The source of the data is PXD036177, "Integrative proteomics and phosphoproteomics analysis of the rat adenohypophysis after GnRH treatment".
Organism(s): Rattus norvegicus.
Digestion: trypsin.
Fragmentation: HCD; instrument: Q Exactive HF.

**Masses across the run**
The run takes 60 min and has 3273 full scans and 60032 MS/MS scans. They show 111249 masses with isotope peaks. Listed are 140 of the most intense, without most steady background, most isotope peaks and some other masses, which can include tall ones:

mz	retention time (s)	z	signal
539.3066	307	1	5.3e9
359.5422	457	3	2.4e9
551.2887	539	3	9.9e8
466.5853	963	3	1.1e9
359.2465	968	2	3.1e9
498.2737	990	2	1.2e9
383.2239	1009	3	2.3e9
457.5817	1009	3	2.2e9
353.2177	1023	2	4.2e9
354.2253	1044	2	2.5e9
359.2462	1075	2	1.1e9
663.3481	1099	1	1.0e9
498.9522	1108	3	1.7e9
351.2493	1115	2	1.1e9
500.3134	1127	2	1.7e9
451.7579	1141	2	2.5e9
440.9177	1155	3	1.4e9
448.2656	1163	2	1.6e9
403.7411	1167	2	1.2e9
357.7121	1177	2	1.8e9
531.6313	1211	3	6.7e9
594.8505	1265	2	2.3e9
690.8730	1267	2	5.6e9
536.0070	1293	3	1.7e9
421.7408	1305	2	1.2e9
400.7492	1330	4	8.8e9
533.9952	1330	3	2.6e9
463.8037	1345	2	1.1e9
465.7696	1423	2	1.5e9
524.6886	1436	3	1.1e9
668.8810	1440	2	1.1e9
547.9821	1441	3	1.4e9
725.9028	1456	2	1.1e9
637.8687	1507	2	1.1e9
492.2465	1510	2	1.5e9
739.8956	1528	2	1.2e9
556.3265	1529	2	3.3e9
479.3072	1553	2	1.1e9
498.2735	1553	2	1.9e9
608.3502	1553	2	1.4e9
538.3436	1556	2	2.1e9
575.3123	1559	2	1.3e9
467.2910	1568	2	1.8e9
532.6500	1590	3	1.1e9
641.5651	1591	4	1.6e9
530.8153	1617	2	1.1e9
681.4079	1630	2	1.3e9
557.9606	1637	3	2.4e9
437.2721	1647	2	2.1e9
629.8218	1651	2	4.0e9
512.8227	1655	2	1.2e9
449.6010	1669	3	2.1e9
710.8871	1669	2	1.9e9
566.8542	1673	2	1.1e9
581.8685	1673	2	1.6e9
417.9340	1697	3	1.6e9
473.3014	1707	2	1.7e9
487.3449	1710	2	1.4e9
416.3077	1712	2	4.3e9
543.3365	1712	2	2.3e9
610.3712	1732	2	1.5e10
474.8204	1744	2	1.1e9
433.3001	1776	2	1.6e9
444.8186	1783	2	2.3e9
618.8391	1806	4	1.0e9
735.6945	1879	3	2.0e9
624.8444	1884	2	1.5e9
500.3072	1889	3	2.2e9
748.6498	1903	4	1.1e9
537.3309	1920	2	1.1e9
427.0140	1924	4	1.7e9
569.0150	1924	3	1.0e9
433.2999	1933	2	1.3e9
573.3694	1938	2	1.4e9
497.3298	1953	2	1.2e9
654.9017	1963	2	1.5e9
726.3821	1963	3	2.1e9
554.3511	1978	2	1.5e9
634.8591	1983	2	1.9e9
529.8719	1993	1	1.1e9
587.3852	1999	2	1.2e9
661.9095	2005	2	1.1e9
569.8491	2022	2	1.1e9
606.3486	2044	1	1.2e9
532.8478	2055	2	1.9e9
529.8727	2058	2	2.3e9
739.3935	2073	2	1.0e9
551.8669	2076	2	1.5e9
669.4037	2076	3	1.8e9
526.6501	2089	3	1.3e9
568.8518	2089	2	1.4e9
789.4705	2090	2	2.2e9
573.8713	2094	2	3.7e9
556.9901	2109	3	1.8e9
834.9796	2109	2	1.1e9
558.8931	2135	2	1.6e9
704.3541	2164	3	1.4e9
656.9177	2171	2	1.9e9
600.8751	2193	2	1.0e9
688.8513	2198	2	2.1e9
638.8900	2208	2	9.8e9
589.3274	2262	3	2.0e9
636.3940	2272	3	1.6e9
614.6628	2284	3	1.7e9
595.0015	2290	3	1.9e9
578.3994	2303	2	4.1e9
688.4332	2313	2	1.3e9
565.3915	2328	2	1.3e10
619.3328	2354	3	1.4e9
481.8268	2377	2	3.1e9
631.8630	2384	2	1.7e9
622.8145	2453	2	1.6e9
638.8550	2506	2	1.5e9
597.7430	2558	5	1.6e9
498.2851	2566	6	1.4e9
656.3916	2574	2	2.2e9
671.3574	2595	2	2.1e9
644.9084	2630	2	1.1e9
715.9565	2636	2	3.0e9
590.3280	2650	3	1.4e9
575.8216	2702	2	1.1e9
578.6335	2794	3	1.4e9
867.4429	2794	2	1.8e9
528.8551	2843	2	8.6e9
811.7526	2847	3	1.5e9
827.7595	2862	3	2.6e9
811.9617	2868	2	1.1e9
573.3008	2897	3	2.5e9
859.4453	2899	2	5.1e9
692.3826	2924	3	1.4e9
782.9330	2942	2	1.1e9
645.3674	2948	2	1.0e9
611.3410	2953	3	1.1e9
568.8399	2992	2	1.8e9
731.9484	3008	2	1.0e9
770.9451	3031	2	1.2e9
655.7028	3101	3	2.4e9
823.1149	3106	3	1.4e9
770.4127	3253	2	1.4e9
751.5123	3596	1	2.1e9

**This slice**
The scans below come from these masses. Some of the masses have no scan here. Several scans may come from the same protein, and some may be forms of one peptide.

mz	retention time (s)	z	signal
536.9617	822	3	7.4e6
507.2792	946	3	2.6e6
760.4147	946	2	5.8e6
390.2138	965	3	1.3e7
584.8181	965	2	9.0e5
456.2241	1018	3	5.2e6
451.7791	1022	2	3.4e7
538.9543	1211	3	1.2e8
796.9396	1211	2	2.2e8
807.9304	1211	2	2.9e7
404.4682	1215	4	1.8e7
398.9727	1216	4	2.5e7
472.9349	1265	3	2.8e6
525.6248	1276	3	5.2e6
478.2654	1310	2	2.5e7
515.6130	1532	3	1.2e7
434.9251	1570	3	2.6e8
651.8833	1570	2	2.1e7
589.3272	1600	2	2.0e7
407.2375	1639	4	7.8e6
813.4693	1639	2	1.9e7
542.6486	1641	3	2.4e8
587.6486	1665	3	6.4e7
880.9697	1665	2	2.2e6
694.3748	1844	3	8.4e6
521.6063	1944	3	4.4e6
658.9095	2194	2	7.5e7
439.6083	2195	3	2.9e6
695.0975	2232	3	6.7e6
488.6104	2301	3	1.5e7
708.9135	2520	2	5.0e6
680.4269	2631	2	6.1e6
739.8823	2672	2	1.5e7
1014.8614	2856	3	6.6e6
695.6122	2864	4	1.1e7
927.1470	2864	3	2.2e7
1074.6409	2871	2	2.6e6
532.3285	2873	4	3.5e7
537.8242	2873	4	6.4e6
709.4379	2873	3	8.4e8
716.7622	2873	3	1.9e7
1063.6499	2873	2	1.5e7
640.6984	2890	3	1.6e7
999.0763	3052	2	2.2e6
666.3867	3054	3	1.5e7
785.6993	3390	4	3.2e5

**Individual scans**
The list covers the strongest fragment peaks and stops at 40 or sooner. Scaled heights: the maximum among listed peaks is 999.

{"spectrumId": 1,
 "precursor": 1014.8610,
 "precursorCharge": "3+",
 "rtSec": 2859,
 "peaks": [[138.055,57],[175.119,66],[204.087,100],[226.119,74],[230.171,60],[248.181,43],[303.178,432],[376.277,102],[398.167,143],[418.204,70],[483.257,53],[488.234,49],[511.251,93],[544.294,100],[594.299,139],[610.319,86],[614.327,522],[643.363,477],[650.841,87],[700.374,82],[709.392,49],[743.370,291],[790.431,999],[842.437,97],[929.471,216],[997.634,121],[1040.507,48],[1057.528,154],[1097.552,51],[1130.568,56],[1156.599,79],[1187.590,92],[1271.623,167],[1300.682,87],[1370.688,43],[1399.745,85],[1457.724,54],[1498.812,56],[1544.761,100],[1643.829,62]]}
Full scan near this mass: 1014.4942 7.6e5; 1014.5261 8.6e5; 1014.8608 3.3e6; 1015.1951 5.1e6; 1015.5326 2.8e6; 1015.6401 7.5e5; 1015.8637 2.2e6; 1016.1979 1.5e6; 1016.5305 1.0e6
Proposed peptide: (+229.16)-DQAVFPQN(+0.98)GLVVSSVDVQSVEPVDQR (95%)
From: Major vault protein (Mvp, Q62667)
Peak identities: y1 = 175.12; y2 = 303.18; y3 = 418.20; y5 = 614.33; y6 = 743.37; y7 = 842.44; y8 = 929.47; y9 = 1057.53; y10 = 1156.60; y11 = 1271.62; y12 = 1370.69; y13 = 1457.72; y14 = 1544.76; y15 = 1643.83; b3 = 544.29; b4 = 643.36; b5 = 790.43; b8 = 1130.57; b9 = 1187.59; b10 = 1300.68; b11 = 1399.75; b12 = 1498.81; y9-NH3 = 1040.51; PQ internal = 226.12; PQN(+0.98)G internal = 398.17; PQN(+0.98)GL internal = 511.25; PQN(+0.98)GLV internal = 610.32; cleaved tag = 230.17

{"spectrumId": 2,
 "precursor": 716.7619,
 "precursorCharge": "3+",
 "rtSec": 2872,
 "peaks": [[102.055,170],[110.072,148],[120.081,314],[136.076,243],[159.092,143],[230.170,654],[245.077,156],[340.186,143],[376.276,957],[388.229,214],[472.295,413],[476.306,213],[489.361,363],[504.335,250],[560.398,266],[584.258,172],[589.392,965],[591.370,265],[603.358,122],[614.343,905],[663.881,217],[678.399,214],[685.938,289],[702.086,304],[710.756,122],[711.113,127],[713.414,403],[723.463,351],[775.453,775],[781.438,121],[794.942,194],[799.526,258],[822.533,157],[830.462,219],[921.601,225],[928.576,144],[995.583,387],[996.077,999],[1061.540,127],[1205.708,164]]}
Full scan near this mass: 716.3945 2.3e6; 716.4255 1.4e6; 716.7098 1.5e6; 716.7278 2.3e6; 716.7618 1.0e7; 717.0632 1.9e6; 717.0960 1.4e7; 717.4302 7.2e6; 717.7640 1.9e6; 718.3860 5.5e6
Proposed peptide: (+229.16)-K(+229.16)TVTAMDVVYALK(+229.16) with a sodium ion in place of a proton (+21.982 Da) (unlocalised) (90%)
From: Histone H4 (H4c2, P62804)
Peak identities: y1 = 376.28; y2 = 489.36; y3 = 560.40; y4 = 723.46; y5 = 822.53; y6 = 921.60; y12²⁺ = 781.44; b7²⁺ = 614.34; b8²⁺ = 663.88; b9²⁺ = 713.41; b10²⁺ = 794.94; b11²⁺ = 830.46; p-H2O³⁺ = 710.76; Imm-Y = 136.08; cleaved tag = 230.17

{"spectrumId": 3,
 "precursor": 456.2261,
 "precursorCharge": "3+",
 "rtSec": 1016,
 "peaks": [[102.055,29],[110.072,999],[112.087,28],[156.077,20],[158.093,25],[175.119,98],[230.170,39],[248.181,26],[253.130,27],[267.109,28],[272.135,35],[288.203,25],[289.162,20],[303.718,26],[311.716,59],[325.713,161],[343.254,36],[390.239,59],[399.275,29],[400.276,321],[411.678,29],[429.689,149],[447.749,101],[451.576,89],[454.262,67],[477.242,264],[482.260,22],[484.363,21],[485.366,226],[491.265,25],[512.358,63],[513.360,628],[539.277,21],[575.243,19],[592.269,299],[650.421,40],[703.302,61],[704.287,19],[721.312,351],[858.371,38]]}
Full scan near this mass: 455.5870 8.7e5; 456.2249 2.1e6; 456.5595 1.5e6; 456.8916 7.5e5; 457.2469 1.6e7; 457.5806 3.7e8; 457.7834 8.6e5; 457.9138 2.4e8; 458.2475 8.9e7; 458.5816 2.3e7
Proposed peptide: (+229.16)-TC(+57.02)QAEGTTNR (25%) / something else (75%)
Peak identities: y1 = 175.12; y2 = 289.16; y4 = 491.27; y1-NH3 = 158.09; y2-NH3 = 272.14; Imm-E = 102.06; Imm-R-NH3 = 112.09; cleaved tag = 230.17

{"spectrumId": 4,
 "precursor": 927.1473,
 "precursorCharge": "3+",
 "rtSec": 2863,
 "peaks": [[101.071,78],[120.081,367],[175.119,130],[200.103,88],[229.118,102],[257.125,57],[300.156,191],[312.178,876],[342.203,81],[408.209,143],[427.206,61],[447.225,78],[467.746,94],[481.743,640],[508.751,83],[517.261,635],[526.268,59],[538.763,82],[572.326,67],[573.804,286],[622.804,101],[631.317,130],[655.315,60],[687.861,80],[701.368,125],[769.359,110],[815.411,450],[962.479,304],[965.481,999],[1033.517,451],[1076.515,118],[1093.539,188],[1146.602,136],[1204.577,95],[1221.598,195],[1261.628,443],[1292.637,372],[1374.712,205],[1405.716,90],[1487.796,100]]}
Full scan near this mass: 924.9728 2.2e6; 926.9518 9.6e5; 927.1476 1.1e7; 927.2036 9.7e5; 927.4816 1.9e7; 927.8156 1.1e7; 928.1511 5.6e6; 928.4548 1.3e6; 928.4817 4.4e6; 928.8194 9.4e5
Proposed peptide: (+229.16)-EVNENFAIDLIAQQPVNEVDHR (99%)
From: NADH dehydrogenase [ubiquinone] iron-sulfur protein 6, mitochondrial (Ndufs6, M0RAX2)
Peak identities: y1 = 175.12; y2 = 312.18; y3 = 427.21; y5 = 655.32; y6 = 769.36; y8 = 965.48; y9 = 1093.54; y10 = 1221.60; y11 = 1292.64; y12 = 1405.72; b3 = 572.33; b4 = 701.37; b5 = 815.41; b6 = 962.48; b7 = 1033.52; b8 = 1146.60; b9 = 1261.63; b10 = 1374.71; b11 = 1487.80; y9-NH3 = 1076.52; y9-NH3²⁺ = 538.76; y10-NH3 = 1204.58; AQ internal = 200.10; ID internal = 229.12; QQ internal = 257.13; AID internal = 300.16; IDL internal = 342.20; FAID internal = 447.23; Imm-Q = 101.07; Imm-F = 120.08

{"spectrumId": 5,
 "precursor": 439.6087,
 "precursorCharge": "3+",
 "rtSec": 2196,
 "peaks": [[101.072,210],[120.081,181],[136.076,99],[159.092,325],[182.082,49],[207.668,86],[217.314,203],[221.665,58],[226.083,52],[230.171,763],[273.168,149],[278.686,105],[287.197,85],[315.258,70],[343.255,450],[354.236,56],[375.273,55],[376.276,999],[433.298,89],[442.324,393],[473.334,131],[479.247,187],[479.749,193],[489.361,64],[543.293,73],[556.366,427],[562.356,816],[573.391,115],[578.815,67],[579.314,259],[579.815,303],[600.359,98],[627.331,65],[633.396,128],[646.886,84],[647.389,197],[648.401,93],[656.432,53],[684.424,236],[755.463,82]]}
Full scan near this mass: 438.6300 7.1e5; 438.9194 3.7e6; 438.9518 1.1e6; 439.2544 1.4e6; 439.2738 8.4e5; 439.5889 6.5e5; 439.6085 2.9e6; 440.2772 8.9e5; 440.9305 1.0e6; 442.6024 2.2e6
Proposed peptide: (+229.16)-LVNQAWK(+229.16) (99%)
From: Transcription factor A, mitochondrial (Tfam, Q91ZW1)
Peak identities: y1 = 376.28; y2 = 562.36; y3 = 633.40; b1 = 343.26; b2 = 442.32; b3 = 556.37; b4 = 684.42; b5 = 755.46; y2-NH3²⁺ = 273.17; a1 = 315.26; a4 = 656.43; Imm-Q = 101.07; Imm-W = 159.09; cleaved tag = 230.17

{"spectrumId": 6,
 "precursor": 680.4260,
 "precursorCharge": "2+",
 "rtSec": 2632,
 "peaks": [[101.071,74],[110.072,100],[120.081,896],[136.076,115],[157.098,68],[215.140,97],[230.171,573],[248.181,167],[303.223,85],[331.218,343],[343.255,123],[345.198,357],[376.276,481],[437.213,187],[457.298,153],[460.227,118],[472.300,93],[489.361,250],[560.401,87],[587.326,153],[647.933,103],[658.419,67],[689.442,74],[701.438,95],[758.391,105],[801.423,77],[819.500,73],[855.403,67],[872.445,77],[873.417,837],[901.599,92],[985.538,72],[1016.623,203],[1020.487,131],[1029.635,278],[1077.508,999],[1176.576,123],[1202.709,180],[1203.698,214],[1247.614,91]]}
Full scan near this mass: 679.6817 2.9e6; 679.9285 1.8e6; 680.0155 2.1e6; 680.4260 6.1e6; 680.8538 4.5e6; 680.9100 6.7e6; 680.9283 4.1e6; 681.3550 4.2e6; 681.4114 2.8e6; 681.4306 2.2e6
Proposed peptide: (+229.16)-TPLC(+57.02)AVLK(+229.16) (85%) / something else (15%)
From: Protection of telomeres protein 1 (Pot1, A0A0G2JX31)
Peak identities: y1 = 376.28; y2 = 489.36; y5 = 819.50; y7 = 1029.64; b1 = 331.22; a1 = 303.22; cleaved tag = 230.17

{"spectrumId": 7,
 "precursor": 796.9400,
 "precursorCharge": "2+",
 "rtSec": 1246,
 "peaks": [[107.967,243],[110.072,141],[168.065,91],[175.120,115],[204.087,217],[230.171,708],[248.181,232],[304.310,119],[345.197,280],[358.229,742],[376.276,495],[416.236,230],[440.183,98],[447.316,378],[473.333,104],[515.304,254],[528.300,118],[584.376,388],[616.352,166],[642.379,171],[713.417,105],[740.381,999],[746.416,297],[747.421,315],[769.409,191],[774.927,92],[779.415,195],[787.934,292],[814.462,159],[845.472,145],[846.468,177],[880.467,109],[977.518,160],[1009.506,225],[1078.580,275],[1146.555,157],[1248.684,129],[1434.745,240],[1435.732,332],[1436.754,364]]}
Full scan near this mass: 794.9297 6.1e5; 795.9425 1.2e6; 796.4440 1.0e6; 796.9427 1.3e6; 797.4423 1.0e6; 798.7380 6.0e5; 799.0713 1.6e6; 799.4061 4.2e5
Proposed peptide: (+229.16)-DAVTYTEHAK(+229.16) (99%)
From: Histone H4 (H4c2, P62804)
Peak identities: y1 = 376.28; y2 = 447.32; y3 = 584.38; y4 = 713.42; y5 = 814.46; y6 = 977.52; y7 = 1078.58; y9 = 1248.68; b1 = 345.20; b2 = 416.24; b3 = 515.30; b4 = 616.35; b5 = 779.42; b6 = 880.47; b7 = 1009.51; b8 = 1146.56; p-H2O²⁺ = 787.93; Imm-H = 110.07; cleaved tag = 230.17

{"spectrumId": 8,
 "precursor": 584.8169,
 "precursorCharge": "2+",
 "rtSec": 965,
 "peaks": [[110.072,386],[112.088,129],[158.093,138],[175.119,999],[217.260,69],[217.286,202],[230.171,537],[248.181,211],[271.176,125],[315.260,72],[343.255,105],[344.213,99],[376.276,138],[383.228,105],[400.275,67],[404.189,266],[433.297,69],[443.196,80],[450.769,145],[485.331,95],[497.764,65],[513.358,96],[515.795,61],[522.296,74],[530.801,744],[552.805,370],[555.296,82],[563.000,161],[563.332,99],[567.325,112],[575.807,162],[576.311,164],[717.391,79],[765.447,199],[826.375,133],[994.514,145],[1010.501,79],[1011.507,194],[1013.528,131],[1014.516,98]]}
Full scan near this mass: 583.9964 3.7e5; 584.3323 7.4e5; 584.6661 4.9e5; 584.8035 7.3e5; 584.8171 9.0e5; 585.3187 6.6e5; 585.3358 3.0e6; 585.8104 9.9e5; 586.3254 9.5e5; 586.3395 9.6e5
Proposed peptide: (+229.16)-LGLHDNDR (95%)
From: RNA-binding protein Luc7-like (Luc7l2, B2RYP6)
Peak identities: y1 = 175.12; y3 = 404.19; y7 = 826.38; b1 = 343.26; b2 = 400.28; b3 = 513.36; b5 = 765.45; b5²⁺ = 383.23; b7 = 994.51; b7²⁺ = 497.76; y1-NH3 = 158.09; a1 = 315.26; p-H2O²⁺ = 575.81; p-NH3²⁺ = 576.31; Imm-H = 110.07; Imm-R-NH3 = 112.09; cleaved tag = 230.17

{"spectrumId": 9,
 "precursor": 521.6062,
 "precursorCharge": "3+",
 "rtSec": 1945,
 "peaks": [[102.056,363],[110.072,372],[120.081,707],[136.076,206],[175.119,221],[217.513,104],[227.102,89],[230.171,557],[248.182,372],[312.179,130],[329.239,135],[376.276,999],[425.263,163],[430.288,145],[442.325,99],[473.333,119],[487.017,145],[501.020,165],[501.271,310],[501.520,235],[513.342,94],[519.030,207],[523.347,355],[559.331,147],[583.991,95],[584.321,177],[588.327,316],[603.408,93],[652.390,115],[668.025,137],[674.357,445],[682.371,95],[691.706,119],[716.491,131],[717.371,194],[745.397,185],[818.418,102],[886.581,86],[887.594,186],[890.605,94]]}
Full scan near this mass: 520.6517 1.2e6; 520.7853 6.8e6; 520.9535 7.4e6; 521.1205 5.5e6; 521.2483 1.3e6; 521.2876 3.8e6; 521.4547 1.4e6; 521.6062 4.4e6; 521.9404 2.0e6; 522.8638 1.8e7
Proposed peptide: (+229.16)-SLEDATEYIHR (99%)
From: Ankycorbin (Rai14, Q5U312)
Peak identities: y1 = 175.12; y2 = 312.18; y3 = 425.26; y4 = 588.33; y5 = 717.37; y6 = 818.42; b2 = 430.29; b3 = 559.33; b4 = 674.36; b5 = 745.40; Imm-E = 102.06; Imm-H = 110.07; Imm-Y = 136.08; cleaved tag = 230.17

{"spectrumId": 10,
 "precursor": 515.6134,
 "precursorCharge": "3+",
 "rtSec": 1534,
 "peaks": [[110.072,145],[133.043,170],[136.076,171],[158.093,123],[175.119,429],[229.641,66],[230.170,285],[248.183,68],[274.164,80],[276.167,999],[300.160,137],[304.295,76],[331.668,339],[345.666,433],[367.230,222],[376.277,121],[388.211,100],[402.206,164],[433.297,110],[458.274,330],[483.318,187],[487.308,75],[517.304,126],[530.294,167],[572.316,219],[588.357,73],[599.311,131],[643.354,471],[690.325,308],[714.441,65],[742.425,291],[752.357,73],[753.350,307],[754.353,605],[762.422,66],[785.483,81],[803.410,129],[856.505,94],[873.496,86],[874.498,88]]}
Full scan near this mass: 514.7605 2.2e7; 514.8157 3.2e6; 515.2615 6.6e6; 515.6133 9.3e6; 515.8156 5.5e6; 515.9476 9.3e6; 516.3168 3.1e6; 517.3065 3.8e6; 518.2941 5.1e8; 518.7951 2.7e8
Proposed peptide: (+229.16)-HYC(+57.02)IVANPVSR (99%)
From: Major vault protein (Mvp, Q62667)
Peak identities: y1 = 175.12; y4 = 458.27; y4²⁺ = 229.64; y5 = 572.32; y6 = 643.35; y7 = 742.43; b1 = 367.23; b2 = 530.29; b3 = 690.33; b3²⁺ = 345.67; b4 = 803.41; b4²⁺ = 402.21; y1-NH3 = 158.09; Imm-H = 110.07; Imm-C(cam) = 133.04; Imm-Y = 136.08; cleaved tag = 230.17

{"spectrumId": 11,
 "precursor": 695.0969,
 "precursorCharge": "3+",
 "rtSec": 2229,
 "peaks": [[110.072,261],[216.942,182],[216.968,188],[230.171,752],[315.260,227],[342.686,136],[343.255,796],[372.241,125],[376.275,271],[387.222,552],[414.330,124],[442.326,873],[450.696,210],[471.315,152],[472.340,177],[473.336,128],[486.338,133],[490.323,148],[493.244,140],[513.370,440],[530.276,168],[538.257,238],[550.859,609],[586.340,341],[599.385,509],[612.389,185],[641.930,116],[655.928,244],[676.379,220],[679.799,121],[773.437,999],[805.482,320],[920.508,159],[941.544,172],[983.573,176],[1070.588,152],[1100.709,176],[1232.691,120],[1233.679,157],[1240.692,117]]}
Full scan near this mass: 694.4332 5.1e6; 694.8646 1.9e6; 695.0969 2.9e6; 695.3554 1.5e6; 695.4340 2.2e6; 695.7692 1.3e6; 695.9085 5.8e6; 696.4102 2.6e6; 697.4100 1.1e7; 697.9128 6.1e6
Proposed peptide: (+229.16)-K(+229.16)ITGIEPLPGENK(+229.16) (99%)
From: WD repeat-containing protein 44 (Wdr44, Q9R037)
Peak identities: y1 = 376.28; y2 = 490.32; y4 = 676.38; y5 = 773.44; y5²⁺ = 387.22; y7 = 983.57; b5²⁺ = 486.34; b6 = 1100.71; b6²⁺ = 550.86; b7²⁺ = 599.39; b8²⁺ = 655.93; cleaved tag = 230.17

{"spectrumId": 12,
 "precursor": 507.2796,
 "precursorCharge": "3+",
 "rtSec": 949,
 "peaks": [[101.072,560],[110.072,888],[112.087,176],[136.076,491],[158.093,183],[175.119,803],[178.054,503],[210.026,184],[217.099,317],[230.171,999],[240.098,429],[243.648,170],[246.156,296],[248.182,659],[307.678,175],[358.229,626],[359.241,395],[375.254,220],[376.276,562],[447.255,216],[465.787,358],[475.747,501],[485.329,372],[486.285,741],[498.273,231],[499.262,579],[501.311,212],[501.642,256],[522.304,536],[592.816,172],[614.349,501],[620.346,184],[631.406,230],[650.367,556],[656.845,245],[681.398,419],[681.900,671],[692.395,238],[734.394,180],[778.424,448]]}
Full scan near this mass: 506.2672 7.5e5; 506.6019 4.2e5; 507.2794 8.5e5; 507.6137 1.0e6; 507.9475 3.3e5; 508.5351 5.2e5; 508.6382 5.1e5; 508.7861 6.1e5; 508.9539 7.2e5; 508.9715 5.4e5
Proposed peptide: (+229.16)-QQQQQQYLAR (99%)
From: Golgi integral membrane protein 4 (Golim4, Q5BJK8)
Peak identities: y1 = 175.12; y2 = 246.16; y3 = 359.24; y4 = 522.30; y5 = 650.37; y6 = 778.42; b1 = 358.23; b2 = 486.29; b3 = 614.35; y1-NH3 = 158.09; Imm-Q = 101.07; Imm-R-NH3 = 112.09; Imm-Y = 136.08; cleaved tag = 230.17

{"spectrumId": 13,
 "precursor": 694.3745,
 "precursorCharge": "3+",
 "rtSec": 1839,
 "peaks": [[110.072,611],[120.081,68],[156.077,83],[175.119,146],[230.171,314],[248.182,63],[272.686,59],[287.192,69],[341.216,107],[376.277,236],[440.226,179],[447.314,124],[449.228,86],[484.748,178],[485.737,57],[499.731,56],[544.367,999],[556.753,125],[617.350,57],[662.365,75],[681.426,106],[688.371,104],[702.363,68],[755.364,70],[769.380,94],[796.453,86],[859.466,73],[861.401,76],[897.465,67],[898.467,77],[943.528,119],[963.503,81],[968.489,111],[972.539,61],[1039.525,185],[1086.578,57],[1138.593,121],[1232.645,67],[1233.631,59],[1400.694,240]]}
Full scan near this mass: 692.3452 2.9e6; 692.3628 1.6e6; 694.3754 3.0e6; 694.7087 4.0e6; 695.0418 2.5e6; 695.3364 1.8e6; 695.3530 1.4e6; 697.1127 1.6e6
Proposed peptide: (+229.16)-GPPEETGAAVFDHPAK(+229.16) (99%)
From: Cyclin-T1 (Ccnt1, A0ABK0LWR1)
Peak identities: y1 = 376.28; y2 = 447.31; y3 = 544.37; y3²⁺ = 272.69; y4 = 681.43; y4²⁺ = 341.22; y5 = 796.45; y6 = 943.53; b1 = 287.19; b8 = 968.49; b9 = 1039.53; b10 = 1138.59; b12 = 1400.69; b13²⁺ = 769.38; p-H2O³⁺ = 688.37; Imm-H = 110.07; Imm-F = 120.08; cleaved tag = 230.17

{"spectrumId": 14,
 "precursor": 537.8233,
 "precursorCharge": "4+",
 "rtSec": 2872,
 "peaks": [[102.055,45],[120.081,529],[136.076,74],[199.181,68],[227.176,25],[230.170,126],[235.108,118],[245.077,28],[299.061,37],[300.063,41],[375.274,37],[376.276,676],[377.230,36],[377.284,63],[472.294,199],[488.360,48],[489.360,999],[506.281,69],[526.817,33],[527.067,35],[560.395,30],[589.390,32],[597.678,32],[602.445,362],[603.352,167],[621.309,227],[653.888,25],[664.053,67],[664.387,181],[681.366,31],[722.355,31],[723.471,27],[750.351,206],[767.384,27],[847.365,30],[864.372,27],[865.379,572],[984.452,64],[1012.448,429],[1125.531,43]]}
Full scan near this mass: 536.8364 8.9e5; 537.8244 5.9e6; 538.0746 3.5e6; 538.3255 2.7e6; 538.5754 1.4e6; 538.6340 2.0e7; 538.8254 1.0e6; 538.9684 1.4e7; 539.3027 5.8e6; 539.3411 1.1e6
Proposed peptide: not identified

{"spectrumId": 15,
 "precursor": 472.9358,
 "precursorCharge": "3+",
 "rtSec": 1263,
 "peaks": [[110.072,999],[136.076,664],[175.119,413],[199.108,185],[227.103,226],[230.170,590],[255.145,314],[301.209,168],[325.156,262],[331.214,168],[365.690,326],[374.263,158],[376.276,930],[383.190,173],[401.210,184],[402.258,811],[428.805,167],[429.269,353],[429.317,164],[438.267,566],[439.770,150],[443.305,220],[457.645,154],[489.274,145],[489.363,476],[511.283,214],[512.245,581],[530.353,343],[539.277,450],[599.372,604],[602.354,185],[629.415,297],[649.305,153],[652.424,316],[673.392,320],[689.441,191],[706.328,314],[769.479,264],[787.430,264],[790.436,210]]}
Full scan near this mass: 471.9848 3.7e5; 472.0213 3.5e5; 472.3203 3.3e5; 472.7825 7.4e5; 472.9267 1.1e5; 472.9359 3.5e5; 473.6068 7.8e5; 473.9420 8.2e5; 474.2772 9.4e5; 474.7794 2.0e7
Proposed peptide: (+229.16)-N(+0.98)GHPEYIK(+229.16) (95%)
From: Ankycorbin (Rai14, Q5U312)
Peak identities: y1 = 376.28; y2 = 489.36; y3 = 652.42; b3 = 539.28; b5²⁺ = 383.19; a3 = 511.28; Imm-H = 110.07; Imm-Y = 136.08; cleaved tag = 230.17

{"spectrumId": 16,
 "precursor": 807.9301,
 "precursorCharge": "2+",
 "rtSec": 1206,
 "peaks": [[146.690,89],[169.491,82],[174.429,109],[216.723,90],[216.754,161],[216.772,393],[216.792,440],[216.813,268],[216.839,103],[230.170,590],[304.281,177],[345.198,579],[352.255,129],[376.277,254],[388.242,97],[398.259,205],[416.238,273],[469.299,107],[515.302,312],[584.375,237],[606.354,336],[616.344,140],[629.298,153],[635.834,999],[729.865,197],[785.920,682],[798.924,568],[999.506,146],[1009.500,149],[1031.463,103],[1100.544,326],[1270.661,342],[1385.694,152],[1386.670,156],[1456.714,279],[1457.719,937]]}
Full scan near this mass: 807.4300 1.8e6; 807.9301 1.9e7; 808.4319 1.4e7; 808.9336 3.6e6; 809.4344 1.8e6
Proposed peptide: unknown

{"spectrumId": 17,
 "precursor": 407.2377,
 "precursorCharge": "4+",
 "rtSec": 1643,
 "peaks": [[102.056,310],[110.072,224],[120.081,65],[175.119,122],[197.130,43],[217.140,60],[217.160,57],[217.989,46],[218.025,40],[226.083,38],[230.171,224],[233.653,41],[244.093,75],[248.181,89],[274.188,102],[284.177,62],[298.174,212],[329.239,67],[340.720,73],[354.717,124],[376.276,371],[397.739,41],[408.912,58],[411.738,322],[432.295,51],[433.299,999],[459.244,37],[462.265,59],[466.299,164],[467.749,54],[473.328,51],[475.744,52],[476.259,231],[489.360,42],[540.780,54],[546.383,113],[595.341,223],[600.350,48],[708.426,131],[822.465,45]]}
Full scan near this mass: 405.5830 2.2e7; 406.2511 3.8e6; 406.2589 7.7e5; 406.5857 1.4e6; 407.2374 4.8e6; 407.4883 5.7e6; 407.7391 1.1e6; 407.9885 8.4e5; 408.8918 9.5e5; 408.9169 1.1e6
Proposed peptide: (+229.16)-VHELNEEIGK(+229.16) (99%)
From: RNA-binding protein Luc7-like (Luc7l2, B2RYP6)
Peak identities: y1 = 376.28; y2 = 433.30; y3 = 546.38; b1 = 329.24; b2 = 466.30; b2²⁺ = 233.65; b3 = 595.34; b3²⁺ = 298.17; b4 = 708.43; b4²⁺ = 354.72; b5 = 822.47; b5²⁺ = 411.74; b6²⁺ = 476.26; b7²⁺ = 540.78; b6-NH3²⁺ = 467.75; NE-H2O internal = 226.08; NE internal = 244.09; Imm-E = 102.06; Imm-H = 110.07; cleaved tag = 230.17

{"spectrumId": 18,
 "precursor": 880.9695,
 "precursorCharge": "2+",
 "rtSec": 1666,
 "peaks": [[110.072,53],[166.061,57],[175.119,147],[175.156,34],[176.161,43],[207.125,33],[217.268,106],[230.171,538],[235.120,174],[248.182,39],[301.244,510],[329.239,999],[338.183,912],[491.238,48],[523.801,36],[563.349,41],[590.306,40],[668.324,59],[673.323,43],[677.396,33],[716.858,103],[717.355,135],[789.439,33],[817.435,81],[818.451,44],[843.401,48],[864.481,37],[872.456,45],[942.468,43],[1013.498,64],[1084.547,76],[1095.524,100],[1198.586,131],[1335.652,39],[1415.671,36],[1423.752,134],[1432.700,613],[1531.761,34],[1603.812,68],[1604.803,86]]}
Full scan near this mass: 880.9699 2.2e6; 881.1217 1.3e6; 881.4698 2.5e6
Proposed peptide: (+229.16)-VPHNAAVQVYDYR (99%)
From: Major vault protein (Mvp, Q62667)
Peak identities: y1 = 175.12; y2 = 338.18; y6 = 843.40; y7 = 942.47; y8 = 1013.50; y9 = 1084.55; y10 = 1198.59; y11 = 1335.65; y11²⁺ = 668.32; y12 = 1432.70; y12²⁺ = 716.86; b1 = 329.24; b3 = 563.35; b4 = 677.40; b8²⁺ = 523.80; b11 = 1423.75; y12-NH3 = 1415.67; a1 = 301.24; p-NH3²⁺ = 872.46; PH-CO internal = 207.13; PH internal = 235.12; PHNAA internal = 491.24; PHNAAV internal = 590.31; Imm-H = 110.07; cleaved tag = 230.17; y12²⁺+i = 717.36

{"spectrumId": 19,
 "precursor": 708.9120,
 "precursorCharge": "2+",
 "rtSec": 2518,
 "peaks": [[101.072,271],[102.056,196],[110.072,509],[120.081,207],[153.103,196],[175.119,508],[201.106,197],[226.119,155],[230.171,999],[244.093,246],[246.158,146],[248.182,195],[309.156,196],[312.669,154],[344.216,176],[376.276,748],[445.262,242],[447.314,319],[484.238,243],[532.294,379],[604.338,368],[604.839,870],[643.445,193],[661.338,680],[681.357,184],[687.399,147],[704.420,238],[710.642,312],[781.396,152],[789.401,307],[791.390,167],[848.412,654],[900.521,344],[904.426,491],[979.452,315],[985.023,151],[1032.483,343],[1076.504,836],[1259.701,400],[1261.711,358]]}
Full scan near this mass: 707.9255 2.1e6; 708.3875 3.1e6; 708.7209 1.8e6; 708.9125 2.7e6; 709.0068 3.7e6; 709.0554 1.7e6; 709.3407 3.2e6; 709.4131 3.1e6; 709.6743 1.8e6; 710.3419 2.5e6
Proposed peptide: (+229.16)-GTYTEFLK(+229.16) (90%)
From: ATP-binding cassette subfamily C member 4 (Abcc4, F1M3J4)
Peak identities: y1 = 376.28; b5 = 781.40; Imm-E = 102.06; Imm-F = 120.08; cleaved tag = 230.17

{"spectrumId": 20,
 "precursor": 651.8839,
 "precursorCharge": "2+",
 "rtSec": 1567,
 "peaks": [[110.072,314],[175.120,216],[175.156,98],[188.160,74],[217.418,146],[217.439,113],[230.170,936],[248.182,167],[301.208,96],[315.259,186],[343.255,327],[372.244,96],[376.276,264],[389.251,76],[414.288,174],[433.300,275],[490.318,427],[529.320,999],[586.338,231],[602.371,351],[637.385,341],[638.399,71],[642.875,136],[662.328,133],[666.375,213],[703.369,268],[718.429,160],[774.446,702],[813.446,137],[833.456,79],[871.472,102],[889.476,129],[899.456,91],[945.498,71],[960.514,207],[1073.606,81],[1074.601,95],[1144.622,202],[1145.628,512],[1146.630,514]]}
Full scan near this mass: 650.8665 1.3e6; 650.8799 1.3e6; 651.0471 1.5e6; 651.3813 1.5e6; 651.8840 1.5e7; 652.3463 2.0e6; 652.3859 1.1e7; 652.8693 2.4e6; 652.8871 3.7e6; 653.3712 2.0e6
Proposed peptide: (+229.16)-LADHFGGK(+229.16) (99%)
From: RNA-binding protein Luc7-like (Luc7l2, B2RYP6)
Peak identities: y1 = 376.28; y2 = 433.30; y3 = 490.32; y4 = 637.39; y5 = 774.45; y6 = 889.48; y7 = 960.51; b1 = 343.26; b2 = 414.29; b3 = 529.32; b4 = 666.38; b5 = 813.45; y6-H2O = 871.47; a1 = 315.26; p-H2O²⁺ = 642.88; Imm-H = 110.07; cleaved tag = 230.17

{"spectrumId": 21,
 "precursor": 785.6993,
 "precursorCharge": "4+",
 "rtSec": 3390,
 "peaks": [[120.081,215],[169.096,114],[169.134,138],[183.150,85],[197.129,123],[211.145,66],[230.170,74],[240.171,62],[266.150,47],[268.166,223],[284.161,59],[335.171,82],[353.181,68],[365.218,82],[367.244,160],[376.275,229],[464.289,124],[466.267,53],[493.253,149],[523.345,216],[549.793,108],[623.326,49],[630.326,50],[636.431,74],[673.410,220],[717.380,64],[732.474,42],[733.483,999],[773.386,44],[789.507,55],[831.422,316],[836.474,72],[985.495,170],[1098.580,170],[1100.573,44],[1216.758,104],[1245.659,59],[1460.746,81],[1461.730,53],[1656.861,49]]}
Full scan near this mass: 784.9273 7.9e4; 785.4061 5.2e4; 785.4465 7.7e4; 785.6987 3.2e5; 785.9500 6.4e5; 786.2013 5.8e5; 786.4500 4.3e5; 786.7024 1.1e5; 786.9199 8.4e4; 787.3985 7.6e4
Proposed peptide: (+229.16)-EWATNPGLFSQPVPAVPVSSIPLFK(+229.16) (99%)
From: Ngfi-A binding protein 2, isoform CRA_a (Nab2, A6HQW5)
Peak identities: y1 = 376.28; y2 = 523.35; y3 = 636.43; y4 = 733.48; y4²⁺ = 367.24; y9 = 1216.76; b4 = 717.38; b5 = 831.42; b7 = 985.50; b8 = 1098.58; b9 = 1245.66; b11 = 1460.75; b13 = 1656.86; PA internal = 169.10; PV-CO internal = 169.13; IP-CO internal = 183.15; PV internal = 197.13; IP internal = 211.15; PVS-H2O internal = 266.15; PGL internal = 268.17; PVS internal = 284.16; PVPA internal = 365.22; PVPAV internal = 464.29; PGLFSQ internal = 630.33; Imm-F = 120.08; cleaved tag = 230.17

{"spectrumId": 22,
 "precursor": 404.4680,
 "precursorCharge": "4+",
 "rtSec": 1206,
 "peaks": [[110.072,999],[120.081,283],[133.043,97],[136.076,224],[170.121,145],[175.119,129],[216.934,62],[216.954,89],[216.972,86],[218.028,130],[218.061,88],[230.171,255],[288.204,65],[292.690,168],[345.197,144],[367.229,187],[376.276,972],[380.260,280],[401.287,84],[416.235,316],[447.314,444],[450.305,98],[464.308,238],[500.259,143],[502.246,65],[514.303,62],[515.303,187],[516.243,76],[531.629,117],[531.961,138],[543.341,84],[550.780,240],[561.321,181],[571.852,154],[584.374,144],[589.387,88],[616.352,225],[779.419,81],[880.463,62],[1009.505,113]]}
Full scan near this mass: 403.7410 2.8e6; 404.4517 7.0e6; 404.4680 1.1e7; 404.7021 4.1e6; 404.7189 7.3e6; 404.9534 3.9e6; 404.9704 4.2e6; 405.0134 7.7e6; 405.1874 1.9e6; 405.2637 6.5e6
Against scan 7, the neutral mass is about 21.98 Da heavier. Shared peaks include that scan's b2, b3, b4, b5, b6, y1, y2 and y3.
Proposed peptide: (+229.16)-DAVTYTEHAK(+229.16), carrying a sodium ion in place of a proton (+21.982 Da) at an undetermined site (90%)
From: Histone H4 (H4c2, P62804)
Peak identities: y1 = 376.28; y2 = 447.31; y3 = 584.37; y3²⁺ = 292.69; y6²⁺ = 500.26; y7²⁺ = 550.78; b1 = 345.20; b2 = 416.24; b3 = 515.30; b4 = 616.35; b5 = 779.42; b6 = 880.46; Imm-H = 110.07; Imm-Y = 136.08; cleaved tag = 230.17

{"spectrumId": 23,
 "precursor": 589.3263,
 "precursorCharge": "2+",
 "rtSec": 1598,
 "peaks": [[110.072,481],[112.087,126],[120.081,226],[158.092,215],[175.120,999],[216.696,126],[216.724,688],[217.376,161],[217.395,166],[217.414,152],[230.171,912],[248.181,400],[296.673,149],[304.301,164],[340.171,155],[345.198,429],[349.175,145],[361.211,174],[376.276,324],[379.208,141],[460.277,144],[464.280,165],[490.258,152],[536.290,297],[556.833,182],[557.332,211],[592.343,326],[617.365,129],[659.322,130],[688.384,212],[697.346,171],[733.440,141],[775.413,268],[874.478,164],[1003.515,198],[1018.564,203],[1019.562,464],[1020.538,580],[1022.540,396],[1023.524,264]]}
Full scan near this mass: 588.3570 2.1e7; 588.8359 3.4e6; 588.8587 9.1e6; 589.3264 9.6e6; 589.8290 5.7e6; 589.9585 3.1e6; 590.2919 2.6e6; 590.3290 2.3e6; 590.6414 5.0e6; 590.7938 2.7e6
Proposed peptide: (+229.16)-MVVESVER (99%)
From: Ngfi-A binding protein 2, isoform CRA_a (Nab2, A6HQW5)
Peak identities: y1 = 175.12; y4 = 490.26; b1 = 361.21; b2 = 460.28; b4 = 688.38; b5 = 775.41; b6 = 874.48; b7 = 1003.52; y1-NH3 = 158.09; Imm-R-NH3 = 112.09; cleaved tag = 230.17

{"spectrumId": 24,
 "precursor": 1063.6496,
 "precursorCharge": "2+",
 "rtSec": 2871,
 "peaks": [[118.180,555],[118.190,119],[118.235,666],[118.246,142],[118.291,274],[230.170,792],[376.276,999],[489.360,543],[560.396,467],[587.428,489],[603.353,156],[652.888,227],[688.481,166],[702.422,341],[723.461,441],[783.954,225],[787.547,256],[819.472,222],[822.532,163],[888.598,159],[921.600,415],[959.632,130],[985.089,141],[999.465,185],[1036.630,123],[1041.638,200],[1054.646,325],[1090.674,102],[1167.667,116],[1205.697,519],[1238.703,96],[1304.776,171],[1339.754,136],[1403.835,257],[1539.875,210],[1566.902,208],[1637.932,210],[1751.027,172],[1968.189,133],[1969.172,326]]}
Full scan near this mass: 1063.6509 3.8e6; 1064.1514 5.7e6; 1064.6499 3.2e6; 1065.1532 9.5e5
Compared with scan 2, the neutral mass is about 21.98 Da lighter. Recurring here: that scan's y1, y2, y3, y4, y5 and y6. Moved by the same mass, divided by the ion's charge: that scan's b7²⁺ to 603.35, b8²⁺ to 652.89, b9²⁺ to 702.42, b10²⁺ to 783.95, b11²⁺ to 819.47.
Proposed peptide: (+229.16)-K(+229.16)TVTAMDVVYALK(+229.16) (99%)
From: Histone H4 (H4c2, P62804)
Peak identities: y1 = 376.28; y2 = 489.36; y3 = 560.40; y4 = 723.46; y5 = 822.53; y6 = 921.60; y7 = 1036.63; y8 = 1167.67; y9 = 1238.70; y10 = 1339.75; y12 = 1539.88; b1 = 587.43; b2 = 688.48; b3 = 787.55; b4 = 888.60; b5 = 959.63; b6 = 1090.67; b7 = 1205.70; b7²⁺ = 603.35; b8 = 1304.78; b8²⁺ = 652.89; b9 = 1403.84; b9²⁺ = 702.42; b10 = 1566.90; b10²⁺ = 783.95; b11 = 1637.93; b11²⁺ = 819.47; b12 = 1751.03; p-H2O²⁺ = 1054.65; cleaved tag = 230.17

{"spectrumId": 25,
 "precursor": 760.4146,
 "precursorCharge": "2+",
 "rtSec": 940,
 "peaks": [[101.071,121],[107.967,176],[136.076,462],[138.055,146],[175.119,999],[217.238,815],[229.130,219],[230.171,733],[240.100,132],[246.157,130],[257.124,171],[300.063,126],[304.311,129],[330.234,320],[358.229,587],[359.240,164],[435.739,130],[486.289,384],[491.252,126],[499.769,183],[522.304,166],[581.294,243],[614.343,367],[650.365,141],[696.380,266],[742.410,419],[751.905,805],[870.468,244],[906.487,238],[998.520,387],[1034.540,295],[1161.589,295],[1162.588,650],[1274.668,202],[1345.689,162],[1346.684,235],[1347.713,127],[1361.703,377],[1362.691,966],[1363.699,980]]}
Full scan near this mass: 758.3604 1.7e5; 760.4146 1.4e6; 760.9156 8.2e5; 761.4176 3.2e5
The same neutral mass as scan 12, at another charge and at about the same time. Shared peaks include scan 12's b1, b2, b3, y1, y2, y3, y4 and y5.
Proposed peptide: (+229.16)-QQQQQQYLAR (99%)
From: Golgi integral membrane protein 4 (Golim4, Q5BJK8)
Peak identities: y1 = 175.12; y2 = 246.16; y3 = 359.24; y4 = 522.30; y5 = 650.37; y7 = 906.49; y8 = 1034.54; y9 = 1162.59; b1 = 358.23; b2 = 486.29; b3 = 614.34; b4 = 742.41; b5 = 870.47; b6 = 998.52; b7 = 1161.59; b8 = 1274.67; b9 = 1345.69; y2-NH3 = 229.13; a1 = 330.23; p-NH3²⁺ = 751.91; QQ internal = 257.12; Imm-Q = 101.07; Imm-Y = 136.08; cleaved tag = 230.17; b9+i = 1346.68

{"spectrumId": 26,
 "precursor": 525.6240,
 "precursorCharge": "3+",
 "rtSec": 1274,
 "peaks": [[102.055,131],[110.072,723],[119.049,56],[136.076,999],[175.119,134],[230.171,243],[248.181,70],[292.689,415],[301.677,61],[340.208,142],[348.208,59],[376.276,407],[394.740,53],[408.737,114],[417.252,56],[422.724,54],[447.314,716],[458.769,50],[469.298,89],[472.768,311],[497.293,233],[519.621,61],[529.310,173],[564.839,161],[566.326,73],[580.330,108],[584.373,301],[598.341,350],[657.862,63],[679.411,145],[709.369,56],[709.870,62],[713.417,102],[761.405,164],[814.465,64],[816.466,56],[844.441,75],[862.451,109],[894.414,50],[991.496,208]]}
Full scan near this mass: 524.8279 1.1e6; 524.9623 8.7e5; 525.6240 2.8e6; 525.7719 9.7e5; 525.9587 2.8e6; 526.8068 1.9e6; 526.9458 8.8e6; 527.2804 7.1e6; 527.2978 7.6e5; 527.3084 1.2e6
Relative to scan 7, this peptide measures about 18.02 Da lighter. Shared peaks include that scan's y1, y2, y3, y4 and y5. Moved by the same mass: that scan's b3 to 497.29, b4 to 598.34, b5 to 761.41, b6 to 862.45, b7 to 991.50.
Proposed peptide: (+229.16)-D(-18.01)AVTYTEHAK(+229.16) (85%) / something else (15%)
From: Histone H4 (H4c2, P62804)
Peak identities: y1 = 376.28; y2 = 447.31; y3 = 584.37; y3²⁺ = 292.69; y4 = 713.42; y5 = 814.47; b3 = 497.29; b4 = 598.34; b5 = 761.41; b6 = 862.45; b7 = 991.50; y4-H2O²⁺ = 348.21; b4-H2O = 580.33; b6-H2O = 844.44; a3 = 469.30; p-H2O³⁺ = 519.62; Imm-E = 102.06; Imm-H = 110.07; Imm-Y = 136.08; cleaved tag = 230.17

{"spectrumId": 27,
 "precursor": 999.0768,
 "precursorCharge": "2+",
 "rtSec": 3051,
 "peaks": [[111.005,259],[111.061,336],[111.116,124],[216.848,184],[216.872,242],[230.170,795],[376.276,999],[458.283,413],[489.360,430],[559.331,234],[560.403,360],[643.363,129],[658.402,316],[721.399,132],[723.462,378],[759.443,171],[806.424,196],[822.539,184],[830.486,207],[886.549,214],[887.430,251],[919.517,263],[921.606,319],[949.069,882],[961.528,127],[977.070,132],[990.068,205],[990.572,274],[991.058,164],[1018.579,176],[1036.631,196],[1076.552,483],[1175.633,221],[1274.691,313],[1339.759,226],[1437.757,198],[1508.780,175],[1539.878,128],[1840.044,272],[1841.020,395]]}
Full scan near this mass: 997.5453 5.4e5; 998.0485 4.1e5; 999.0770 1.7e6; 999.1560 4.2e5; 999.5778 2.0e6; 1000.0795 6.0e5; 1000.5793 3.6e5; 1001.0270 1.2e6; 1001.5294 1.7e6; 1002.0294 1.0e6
Against scan 24, this peptide measures about 129.15 Da lighter. The peaks in common include that scan's y2, y3, y4, y5, y6, y7, y10 and y12. Shifted by that mass: scan 24's b1 to 458.28, b2 to 559.33, b3 to 658.40, b4 to 759.44, b5 to 830.49.
Proposed peptide: (+229.16)-K(+100.02)TVTAMDVVYALK(+229.16) (90%)
From: Histone H4 (H4c2, P62804)
Peak identities: y1 = 376.28; y2 = 489.36; y3 = 560.40; y4 = 723.46; y5 = 822.54; y6 = 921.61; y7 = 1036.63; y10 = 1339.76; y12 = 1539.88; b1 = 458.28; b2 = 559.33; b3 = 658.40; b4 = 759.44; b5 = 830.49; b6 = 961.53; b7 = 1076.55; b8 = 1175.63; b9 = 1274.69; b10 = 1437.76; b11 = 1508.78; p-H2O²⁺ = 990.07; p-NH3²⁺ = 990.57; cleaved tag = 230.17

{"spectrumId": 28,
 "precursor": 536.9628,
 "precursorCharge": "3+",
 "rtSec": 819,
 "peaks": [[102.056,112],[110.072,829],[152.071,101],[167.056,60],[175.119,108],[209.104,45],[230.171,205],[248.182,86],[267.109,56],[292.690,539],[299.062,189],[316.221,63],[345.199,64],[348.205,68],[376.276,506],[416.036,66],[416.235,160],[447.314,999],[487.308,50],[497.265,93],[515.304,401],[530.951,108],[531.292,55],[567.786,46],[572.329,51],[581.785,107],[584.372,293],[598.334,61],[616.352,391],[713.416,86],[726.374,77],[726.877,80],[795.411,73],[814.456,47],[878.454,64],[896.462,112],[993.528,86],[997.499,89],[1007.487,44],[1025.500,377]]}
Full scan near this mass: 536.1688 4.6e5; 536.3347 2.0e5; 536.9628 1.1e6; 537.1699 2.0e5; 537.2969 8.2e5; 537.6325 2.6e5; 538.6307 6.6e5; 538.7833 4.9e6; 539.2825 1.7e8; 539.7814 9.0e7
Proposed peptide: not identified

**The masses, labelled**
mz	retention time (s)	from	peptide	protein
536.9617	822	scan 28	unlabelled	-
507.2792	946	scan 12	(+229.16)-QQQQQQYLAR	Golim4
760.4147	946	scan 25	(+229.16)-QQQQQQYLAR	Golim4
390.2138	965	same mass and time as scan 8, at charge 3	(+229.16)-LGLHDNDR	Luc7l2
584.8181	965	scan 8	(+229.16)-LGLHDNDR	Luc7l2
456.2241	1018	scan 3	(+229.16)-TC(+57.02)QAEGTTNR (only a guess)	-
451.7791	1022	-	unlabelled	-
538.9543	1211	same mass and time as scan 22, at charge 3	(+229.16)-DAVTYTEHAK(+229.16) plus a sodium ion in place of a proton (+21.982 Da), site not determined	H4c2
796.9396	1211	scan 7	(+229.16)-DAVTYTEHAK(+229.16)	H4c2
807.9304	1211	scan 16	unlabelled	-
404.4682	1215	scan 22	(+229.16)-DAVTYTEHAK(+229.16) with a sodium ion in place of a proton (+21.982 Da) (unlocalised)	H4c2
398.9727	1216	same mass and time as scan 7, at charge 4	(+229.16)-DAVTYTEHAK(+229.16)	H4c2
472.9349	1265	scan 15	(+229.16)-N(+0.98)GHPEYIK(+229.16)	Rai14
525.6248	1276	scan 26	(+229.16)-D(-18.01)AVTYTEHAK(+229.16)	H4c2
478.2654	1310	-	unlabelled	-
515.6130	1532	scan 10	(+229.16)-HYC(+57.02)IVANPVSR	Mvp
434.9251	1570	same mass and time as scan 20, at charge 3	(+229.16)-LADHFGGK(+229.16)	Luc7l2
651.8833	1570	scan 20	(+229.16)-LADHFGGK(+229.16)	Luc7l2
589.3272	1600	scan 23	(+229.16)-MVVESVER	Nab2
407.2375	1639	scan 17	(+229.16)-VHELNEEIGK(+229.16)	Luc7l2
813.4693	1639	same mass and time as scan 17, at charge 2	(+229.16)-VHELNEEIGK(+229.16)	Luc7l2
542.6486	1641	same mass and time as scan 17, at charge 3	(+229.16)-VHELNEEIGK(+229.16)	Luc7l2
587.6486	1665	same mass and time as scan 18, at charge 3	(+229.16)-VPHNAAVQVYDYR	Mvp
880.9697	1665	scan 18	(+229.16)-VPHNAAVQVYDYR	Mvp
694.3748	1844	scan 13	(+229.16)-GPPEETGAAVFDHPAK(+229.16)	Ccnt1
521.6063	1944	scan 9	(+229.16)-SLEDATEYIHR	Rai14
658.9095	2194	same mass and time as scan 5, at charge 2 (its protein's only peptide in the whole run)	(+229.16)-LVNQAWK(+229.16)	Tfam (rests on one peptide)
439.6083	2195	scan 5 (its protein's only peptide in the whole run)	(+229.16)-LVNQAWK(+229.16)	Tfam (rests on one peptide)
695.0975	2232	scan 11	(+229.16)-K(+229.16)ITGIEPLPGENK(+229.16)	Wdr44
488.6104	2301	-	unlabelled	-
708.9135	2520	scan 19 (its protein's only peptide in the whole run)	(+229.16)-GTYTEFLK(+229.16)	Abcc4 (rests on one peptide)
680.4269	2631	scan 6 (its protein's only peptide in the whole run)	(+229.16)-TPLC(+57.02)AVLK(+229.16)	Pot1 (rests on one peptide)
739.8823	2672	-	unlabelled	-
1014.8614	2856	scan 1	(+229.16)-DQAVFPQN(+0.98)GLVVSSVDVQSVEPVDQR	Mvp
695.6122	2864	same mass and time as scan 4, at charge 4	(+229.16)-EVNENFAIDLIAQQPVNEVDHR	Ndufs6
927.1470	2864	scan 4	(+229.16)-EVNENFAIDLIAQQPVNEVDHR	Ndufs6
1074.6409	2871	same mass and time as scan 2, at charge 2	(+229.16)-K(+229.16)TVTAMDVVYALK(+229.16), carrying a sodium ion in place of a proton (+21.982 Da) at an undetermined site	H4c2
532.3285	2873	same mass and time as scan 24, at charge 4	(+229.16)-K(+229.16)TVTAMDVVYALK(+229.16)	H4c2
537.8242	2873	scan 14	unlabelled	-
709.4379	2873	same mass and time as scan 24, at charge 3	(+229.16)-K(+229.16)TVTAMDVVYALK(+229.16)	H4c2
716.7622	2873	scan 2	(+229.16)-K(+229.16)TVTAMDVVYALK(+229.16), carrying a sodium ion in place of a proton (+21.982 Da) at an undetermined site	H4c2
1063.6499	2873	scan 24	(+229.16)-K(+229.16)TVTAMDVVYALK(+229.16)	H4c2
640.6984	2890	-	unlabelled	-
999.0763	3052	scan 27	(+229.16)-K(+100.02)TVTAMDVVYALK(+229.16)	H4c2
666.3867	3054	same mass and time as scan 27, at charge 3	(+229.16)-K(+100.02)TVTAMDVVYALK(+229.16)	H4c2
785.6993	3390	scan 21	(+229.16)-EWATNPGLFSQPVPAVPVSSIPLFK(+229.16)	Nab2

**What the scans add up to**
- Scans 1, 10 and 18: 3 peptides of Major vault protein (Mvp, Q62667). These scans cover residues 57-67, 462-474 and 624-649 of its 861 residues.
- Scans 2, 7, 22, 24, 26 and 27: 2 peptides of Histone H4 (H4c2, P62804). These scans cover residues 69-78 and 80-92 of its 103 residues.
- Scans 8, 17 and 20: 3 peptides of RNA-binding protein Luc7-like (Luc7l2, B2RYP6). These scans cover residues 126-135, 197-204 and 206-213 of its 392 residues.
- Scans 9 and 15: 2 peptides of Ankycorbin (Rai14, Q5U312). These scans cover residues 96-103 and 666-676 of its 978 residues.
- Scans 21 and 23: 2 peptides of Ngfi-A binding protein 2, isoform CRA_a (Nab2, A6HQW5). These scans cover residues 105-129 and 244-251 of its 525 residues.